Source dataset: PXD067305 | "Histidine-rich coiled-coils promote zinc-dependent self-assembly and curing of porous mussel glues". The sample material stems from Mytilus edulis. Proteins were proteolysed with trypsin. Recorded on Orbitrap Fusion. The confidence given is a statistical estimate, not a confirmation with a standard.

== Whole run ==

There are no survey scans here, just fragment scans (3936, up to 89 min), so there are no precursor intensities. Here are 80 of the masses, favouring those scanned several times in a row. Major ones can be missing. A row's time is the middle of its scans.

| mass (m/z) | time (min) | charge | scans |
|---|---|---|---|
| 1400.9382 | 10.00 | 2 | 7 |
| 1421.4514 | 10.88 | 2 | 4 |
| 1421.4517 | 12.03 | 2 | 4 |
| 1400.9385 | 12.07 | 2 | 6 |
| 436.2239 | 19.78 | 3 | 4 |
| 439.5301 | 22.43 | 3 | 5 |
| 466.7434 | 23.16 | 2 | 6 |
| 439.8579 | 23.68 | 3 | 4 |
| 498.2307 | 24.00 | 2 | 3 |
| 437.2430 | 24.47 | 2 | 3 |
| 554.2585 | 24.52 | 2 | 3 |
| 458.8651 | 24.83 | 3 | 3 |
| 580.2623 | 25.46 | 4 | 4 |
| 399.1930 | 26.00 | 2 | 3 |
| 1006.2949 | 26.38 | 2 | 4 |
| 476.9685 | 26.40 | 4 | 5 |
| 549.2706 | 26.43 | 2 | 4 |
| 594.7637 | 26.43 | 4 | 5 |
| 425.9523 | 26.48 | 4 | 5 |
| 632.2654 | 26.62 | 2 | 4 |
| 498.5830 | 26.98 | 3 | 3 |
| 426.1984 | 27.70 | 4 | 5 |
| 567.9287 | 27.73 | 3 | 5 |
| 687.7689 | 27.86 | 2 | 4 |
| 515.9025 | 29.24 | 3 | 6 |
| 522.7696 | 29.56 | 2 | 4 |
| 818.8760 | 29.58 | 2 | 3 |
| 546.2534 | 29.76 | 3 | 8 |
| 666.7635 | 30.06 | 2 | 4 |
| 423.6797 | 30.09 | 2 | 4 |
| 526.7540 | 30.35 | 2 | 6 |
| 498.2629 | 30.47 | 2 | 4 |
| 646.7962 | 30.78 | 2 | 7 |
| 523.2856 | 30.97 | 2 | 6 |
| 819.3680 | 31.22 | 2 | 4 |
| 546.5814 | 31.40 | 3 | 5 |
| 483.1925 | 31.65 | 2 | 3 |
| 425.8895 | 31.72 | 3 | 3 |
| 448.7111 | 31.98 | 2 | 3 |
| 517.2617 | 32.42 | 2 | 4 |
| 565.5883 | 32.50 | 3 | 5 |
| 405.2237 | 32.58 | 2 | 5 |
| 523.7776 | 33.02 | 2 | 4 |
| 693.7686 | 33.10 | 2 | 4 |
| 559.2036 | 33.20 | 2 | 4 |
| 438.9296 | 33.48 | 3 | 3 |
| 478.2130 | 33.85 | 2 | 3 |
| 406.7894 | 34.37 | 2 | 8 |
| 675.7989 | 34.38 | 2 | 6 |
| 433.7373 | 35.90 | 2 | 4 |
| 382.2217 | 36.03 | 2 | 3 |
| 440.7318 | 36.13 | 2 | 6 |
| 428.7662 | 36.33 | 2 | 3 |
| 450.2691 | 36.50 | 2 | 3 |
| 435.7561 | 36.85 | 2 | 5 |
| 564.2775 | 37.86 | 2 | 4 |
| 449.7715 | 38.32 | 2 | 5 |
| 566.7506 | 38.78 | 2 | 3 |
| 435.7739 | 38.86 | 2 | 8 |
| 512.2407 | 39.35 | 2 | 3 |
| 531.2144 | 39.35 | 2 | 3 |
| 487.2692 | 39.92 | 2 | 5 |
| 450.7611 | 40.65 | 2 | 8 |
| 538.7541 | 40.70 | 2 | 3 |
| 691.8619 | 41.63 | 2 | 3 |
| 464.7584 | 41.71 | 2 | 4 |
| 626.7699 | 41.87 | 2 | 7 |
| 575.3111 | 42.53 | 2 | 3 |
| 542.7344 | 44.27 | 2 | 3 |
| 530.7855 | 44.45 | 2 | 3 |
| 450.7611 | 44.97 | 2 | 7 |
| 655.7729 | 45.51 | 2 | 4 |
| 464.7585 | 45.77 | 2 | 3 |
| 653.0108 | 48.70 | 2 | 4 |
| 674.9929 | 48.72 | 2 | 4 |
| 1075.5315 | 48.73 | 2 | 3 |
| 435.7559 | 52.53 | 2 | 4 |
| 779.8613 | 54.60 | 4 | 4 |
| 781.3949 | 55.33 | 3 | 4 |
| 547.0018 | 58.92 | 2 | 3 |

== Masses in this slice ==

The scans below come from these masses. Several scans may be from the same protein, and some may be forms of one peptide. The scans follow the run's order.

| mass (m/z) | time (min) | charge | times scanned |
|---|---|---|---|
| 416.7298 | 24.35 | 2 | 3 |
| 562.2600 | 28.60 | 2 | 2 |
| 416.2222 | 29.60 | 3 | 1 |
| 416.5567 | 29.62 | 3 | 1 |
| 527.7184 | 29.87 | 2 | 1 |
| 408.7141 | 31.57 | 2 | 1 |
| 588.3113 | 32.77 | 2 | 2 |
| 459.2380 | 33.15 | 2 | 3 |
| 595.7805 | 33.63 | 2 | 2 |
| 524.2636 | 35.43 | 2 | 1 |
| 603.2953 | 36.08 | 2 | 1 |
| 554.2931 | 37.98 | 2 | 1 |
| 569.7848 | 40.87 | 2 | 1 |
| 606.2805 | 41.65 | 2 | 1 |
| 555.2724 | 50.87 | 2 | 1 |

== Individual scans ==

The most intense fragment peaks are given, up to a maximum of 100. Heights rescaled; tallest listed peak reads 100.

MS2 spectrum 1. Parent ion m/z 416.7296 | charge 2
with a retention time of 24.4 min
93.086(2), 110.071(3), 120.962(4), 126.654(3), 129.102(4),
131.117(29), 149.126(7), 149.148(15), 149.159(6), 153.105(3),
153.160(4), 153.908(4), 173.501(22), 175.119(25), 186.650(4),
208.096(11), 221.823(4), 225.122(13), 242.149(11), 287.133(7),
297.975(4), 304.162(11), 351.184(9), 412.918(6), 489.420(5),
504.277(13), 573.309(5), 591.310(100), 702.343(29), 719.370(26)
Peak assignments:
y1	175.119
y2	304.162
y4	504.277
y5	591.310
y6	719.370
b2	242.149
y2-NH3	287.133
y6-NH3	702.343
y6-H2O 2+	351.184
b2-NH3	225.122
Top hit: LQSSIER [almost certain, 98%]

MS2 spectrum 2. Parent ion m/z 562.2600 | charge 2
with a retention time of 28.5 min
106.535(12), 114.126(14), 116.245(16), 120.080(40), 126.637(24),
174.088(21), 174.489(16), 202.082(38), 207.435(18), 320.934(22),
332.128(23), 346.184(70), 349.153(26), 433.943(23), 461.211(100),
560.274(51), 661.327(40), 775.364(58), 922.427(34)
Peak assignments:
y4	346.184
y5	461.211
y6	560.274
y7	661.327
y8	775.364
y9	922.427
b2	202.082
b3	349.153
b3-NH3	332.128
a2	174.088
immonium F	120.080
Top hit: NSFNTVN[Deamidated]GGGR [almost certain, 99%]

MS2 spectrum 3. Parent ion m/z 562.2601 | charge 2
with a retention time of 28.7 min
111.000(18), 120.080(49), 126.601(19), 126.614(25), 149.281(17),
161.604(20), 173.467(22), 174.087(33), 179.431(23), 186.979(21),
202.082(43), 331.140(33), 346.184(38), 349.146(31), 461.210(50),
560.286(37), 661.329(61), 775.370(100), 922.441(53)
The same precursor as scan 2 and at about the same time. Recurring here: scan 2's b2, b3, y4, y5, y6, y7, y8 and y9.
Peak assignments:
y4	346.184
y5	461.210
y6	560.286
y7	661.329
y8	775.370
y9	922.441
b2	202.082
b3	349.146
b3-H2O	331.140
a2	174.087
immonium F	120.080
Top hit: NSFNTVN[Deamidated]GGGR [almost certain, 99%]

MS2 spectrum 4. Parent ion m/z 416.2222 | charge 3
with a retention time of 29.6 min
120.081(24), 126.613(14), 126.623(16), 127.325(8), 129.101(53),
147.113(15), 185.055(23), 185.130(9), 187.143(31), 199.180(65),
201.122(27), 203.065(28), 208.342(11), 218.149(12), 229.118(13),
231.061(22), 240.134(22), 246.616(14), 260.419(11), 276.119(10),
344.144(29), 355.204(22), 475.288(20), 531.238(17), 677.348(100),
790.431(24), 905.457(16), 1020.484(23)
Peak assignments:
y1	147.113
y2	218.149
y4	475.288
y6	677.348
y7	790.431
y8	905.457
y9	1020.484
y1-H2O	129.101
y2-NH3	201.122
a2	199.180
int SD-H2O	185.055
int SD	203.065
int ID	229.118
int DD	231.061
int IDD	344.144
Top hit: IIDDLSDEKAK [almost certain, 99%]

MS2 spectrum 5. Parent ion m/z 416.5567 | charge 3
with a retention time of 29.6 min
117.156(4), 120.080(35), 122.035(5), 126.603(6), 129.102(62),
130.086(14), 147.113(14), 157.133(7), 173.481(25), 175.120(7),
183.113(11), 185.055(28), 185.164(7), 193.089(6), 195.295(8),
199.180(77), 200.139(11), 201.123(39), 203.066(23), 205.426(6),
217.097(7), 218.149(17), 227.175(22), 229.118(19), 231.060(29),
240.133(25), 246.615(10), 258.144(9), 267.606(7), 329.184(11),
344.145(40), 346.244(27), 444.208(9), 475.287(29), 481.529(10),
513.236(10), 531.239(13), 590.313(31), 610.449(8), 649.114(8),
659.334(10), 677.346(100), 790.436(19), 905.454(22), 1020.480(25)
Peak assignments:
y1	147.113
y2	218.149
y3	346.244
y4	475.287
y5	590.313
y6	677.346
y7	790.436
y8	905.454
y9	1020.480
b2	227.175
y1-H2O	129.102
y1-NH3	130.086
y2-H2O	200.139
y2-NH3	201.123
y6-H2O	659.334
a2	199.180
int SD-H2O	185.055
int SD	203.066
int ID	229.118
int DD	231.060
int EK-H2O	240.133
int EK	258.144
int EKA	329.184
int IDD	344.145
int DEKA	444.208
Top hit: IIDDLSDEKAK selected as M+1 [almost certain, 99%]

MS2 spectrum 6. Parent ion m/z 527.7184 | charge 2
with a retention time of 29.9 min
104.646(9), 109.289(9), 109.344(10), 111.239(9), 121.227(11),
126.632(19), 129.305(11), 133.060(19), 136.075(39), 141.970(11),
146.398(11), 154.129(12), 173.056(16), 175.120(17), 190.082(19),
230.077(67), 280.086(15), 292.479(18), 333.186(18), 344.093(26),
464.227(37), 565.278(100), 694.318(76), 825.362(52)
Peak assignments:
y1	175.120
y3	333.186
y4	464.227
y5	565.278
y6	694.318
y7	825.362
b2	230.077
b3-NH3	344.093
Top hit: DNMETMSAR [almost certain, 99%]

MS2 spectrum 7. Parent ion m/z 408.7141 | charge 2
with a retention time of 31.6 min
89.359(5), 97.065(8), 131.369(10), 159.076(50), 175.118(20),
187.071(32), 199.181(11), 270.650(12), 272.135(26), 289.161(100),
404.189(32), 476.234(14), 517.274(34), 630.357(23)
Peak assignments:
y1	175.118
y2	289.161
y3	404.189
y4	517.274
y5	630.357
b2	187.071
y2-NH3	272.135
a2	159.076
Top hit: DALIDNR [almost certain, 99%]

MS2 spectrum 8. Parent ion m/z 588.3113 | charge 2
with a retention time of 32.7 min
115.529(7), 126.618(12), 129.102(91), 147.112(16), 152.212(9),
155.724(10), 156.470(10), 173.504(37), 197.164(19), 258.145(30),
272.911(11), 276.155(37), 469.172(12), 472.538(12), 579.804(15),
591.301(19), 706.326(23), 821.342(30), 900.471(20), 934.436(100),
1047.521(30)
Peak assignments:
y1	147.112
y2	276.155
y5	591.301
y6	706.326
y7	821.342
y8	934.436
y9	1047.521
b8	900.471
y1-H2O	129.102
y2-H2O	258.145
p-NH3 2+	579.804
Top hit: KIIDDLSDEK [almost certain, 99%]

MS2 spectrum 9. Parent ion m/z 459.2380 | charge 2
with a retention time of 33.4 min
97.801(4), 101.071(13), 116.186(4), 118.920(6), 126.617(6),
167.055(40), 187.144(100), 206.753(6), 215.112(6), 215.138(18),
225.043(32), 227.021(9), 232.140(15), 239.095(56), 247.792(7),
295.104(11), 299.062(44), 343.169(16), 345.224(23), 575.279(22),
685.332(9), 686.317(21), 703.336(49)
Peak assignments:
y2	232.140
y3	345.224
y5	575.279
y6	703.336
b2	215.138
y2-NH3	215.112
y6-H2O	685.332
y6-NH3	686.317
y6-H2O 2+	343.169
a2	187.144
immonium Q	101.071
Top hit: TLQDDIGR [highly likely, 95%]

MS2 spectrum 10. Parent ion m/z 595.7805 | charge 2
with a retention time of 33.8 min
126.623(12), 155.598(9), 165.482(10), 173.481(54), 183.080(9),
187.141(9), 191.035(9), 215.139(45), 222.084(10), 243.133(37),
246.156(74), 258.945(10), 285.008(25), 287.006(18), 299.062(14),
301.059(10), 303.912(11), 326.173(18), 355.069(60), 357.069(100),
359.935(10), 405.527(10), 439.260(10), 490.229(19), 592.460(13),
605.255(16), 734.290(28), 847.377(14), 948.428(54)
Peak assignments:
y2	246.156
y4	490.229
y5	605.255
y6	734.290
y7	847.377
y8	948.428
b2	243.133
b3-H2O	326.173
b4-H2O	439.260
a2	215.139
Top hit: IETLEDEN[Deamidated]AR [almost certain, 99%]

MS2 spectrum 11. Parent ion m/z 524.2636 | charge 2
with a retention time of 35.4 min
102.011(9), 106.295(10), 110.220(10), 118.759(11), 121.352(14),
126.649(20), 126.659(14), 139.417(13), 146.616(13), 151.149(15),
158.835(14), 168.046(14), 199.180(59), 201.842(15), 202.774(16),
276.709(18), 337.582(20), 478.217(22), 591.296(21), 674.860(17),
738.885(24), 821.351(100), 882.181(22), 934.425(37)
Against scan 8, this peptide measures about 128.10 Da lighter. Recurring here: scan 8's y5, y7 and y8.
Peak assignments:
y4	478.217
y5	591.296
y7	821.351
y8	934.425
a2	199.180
Top hit: IIDDLSDEK [highly likely, 95%]

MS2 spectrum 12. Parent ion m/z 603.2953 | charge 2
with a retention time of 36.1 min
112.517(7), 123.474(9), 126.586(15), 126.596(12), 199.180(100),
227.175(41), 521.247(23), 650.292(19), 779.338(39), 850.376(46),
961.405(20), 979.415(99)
Peak assignments:
y4	521.247
y5	650.292
y6	779.338
y7	850.376
y8	979.415
b2	227.175
y8-H2O	961.405
a2	199.180
Top hit: LLEAEETNMR [almost certain, 99%]

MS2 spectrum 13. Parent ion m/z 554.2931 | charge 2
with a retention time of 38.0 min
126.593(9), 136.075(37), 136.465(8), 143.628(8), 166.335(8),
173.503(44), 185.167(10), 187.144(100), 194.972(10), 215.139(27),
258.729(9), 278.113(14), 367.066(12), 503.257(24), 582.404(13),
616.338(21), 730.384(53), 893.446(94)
Peak assignments:
y4	503.257
y5	616.338
y6	730.384
y7	893.446
b2	215.139
a2	187.144
int YN	278.113
immonium Y	136.075
Top hit: TLYNLQAER [almost certain, 99%]

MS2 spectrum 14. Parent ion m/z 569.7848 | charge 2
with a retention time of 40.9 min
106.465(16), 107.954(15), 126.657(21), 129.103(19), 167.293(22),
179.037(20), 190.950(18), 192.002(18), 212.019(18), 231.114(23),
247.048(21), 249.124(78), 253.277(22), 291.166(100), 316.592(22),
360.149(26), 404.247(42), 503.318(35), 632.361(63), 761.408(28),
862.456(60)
Peak assignments:
y3	291.166
y4	404.247
y5	503.318
y6	632.361
y7	761.408
y8	862.456
y1-H2O	129.103
b3-H2O	360.149
a2	249.124
Top hit: EFTEEVISGK [almost certain, 99%]

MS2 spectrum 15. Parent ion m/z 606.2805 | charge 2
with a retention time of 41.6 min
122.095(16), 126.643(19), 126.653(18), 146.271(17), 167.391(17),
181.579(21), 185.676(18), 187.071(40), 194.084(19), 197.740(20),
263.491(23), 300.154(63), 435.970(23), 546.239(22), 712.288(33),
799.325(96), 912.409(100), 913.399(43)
Peak assignments:
y6	712.288
y7	799.325
y8	912.409
b2	187.071
b3	300.154
Top hit: DAILSSDDYGR [highly likely, 90%]

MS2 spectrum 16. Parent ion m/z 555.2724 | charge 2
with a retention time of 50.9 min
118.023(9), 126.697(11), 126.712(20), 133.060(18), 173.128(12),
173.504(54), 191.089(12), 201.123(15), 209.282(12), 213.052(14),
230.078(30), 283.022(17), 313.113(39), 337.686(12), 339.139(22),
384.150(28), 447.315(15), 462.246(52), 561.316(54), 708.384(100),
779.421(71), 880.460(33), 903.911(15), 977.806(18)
Peak assignments:
y3	462.246
y4	561.316
y5	708.384
y6	779.421
y7	880.460
b2	230.078
b2-NH3	213.052
b3-H2O	313.113
b4-H2O	384.150
int VT-CO	173.128
int VT	201.123
Top hit: DNTAFVTWR [almost certain, 98%]

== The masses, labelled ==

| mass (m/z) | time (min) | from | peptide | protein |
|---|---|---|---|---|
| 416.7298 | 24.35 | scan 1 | LQSSIER | Intermediate filament protein (A0A8S3U9G9) |
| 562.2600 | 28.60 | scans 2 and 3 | NSFNTVN[Deamidated]GGGR | VWFA domain-containing protein (A0A8S3SFK3) |
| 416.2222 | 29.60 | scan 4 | IIDDLSDEKAK | Intermediate filament protein (A0A8S3U9G9) |
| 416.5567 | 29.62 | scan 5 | IIDDLSDEKAK selected as M+1 | Intermediate filament protein (A0A8S3U9G9) |
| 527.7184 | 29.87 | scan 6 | DNMETMSAR | Intermediate filament protein (A0A8S3U9G9) |
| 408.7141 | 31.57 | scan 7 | DALIDNR | SPTA (A0A8S3VPY6) |
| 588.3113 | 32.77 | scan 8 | KIIDDLSDEK | Intermediate filament protein (A0A8S3U9G9) |
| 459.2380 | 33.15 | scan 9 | TLQDDIGR | Intermediate filament protein (A0A8S3U9G9) |
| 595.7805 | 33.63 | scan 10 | IETLEDEN[Deamidated]AR | Intermediate filament protein (A0A8S3U9G9) |
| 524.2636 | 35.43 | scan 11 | IIDDLSDEK | Intermediate filament protein (A0A8S3U9G9) |
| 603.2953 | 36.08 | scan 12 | LLEAEETNMR | Intermediate filament protein (A0A8S3U9G9) |
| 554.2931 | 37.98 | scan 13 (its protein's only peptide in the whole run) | TLYNLQAER | UDP-N-acetylglucosamine diphosphorylase (A0A8S3PWD8) (rests on one peptide) |
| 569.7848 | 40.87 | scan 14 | EFTEEVISGK | Glucose-6-phosphate isomerase (A0A8S3QNI2) |
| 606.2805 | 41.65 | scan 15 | DAILSSDDYGR | SPTA (A0A8S3VPY6) |
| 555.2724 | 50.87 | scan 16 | DNTAFVTWR | PAPLN (A0A8S3T8W4) |

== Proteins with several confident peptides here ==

- Scans 1, 4, 5, 6, 8, 9, 10, 11 and 12: 8 peptides of Intermediate filament protein (MEDL_49925, A0A8S3U9G9). These scans cover residues 140-151, 205-214, 221-228, 328-336, 388-394 and 426-435 of its 590 residues.
- Scans 7 and 15: 2 peptides of SPTA (MEDL_68691, A0A8S3VPY6). These scans cover residues 309-319 and 1447-1453 of its 1793 residues.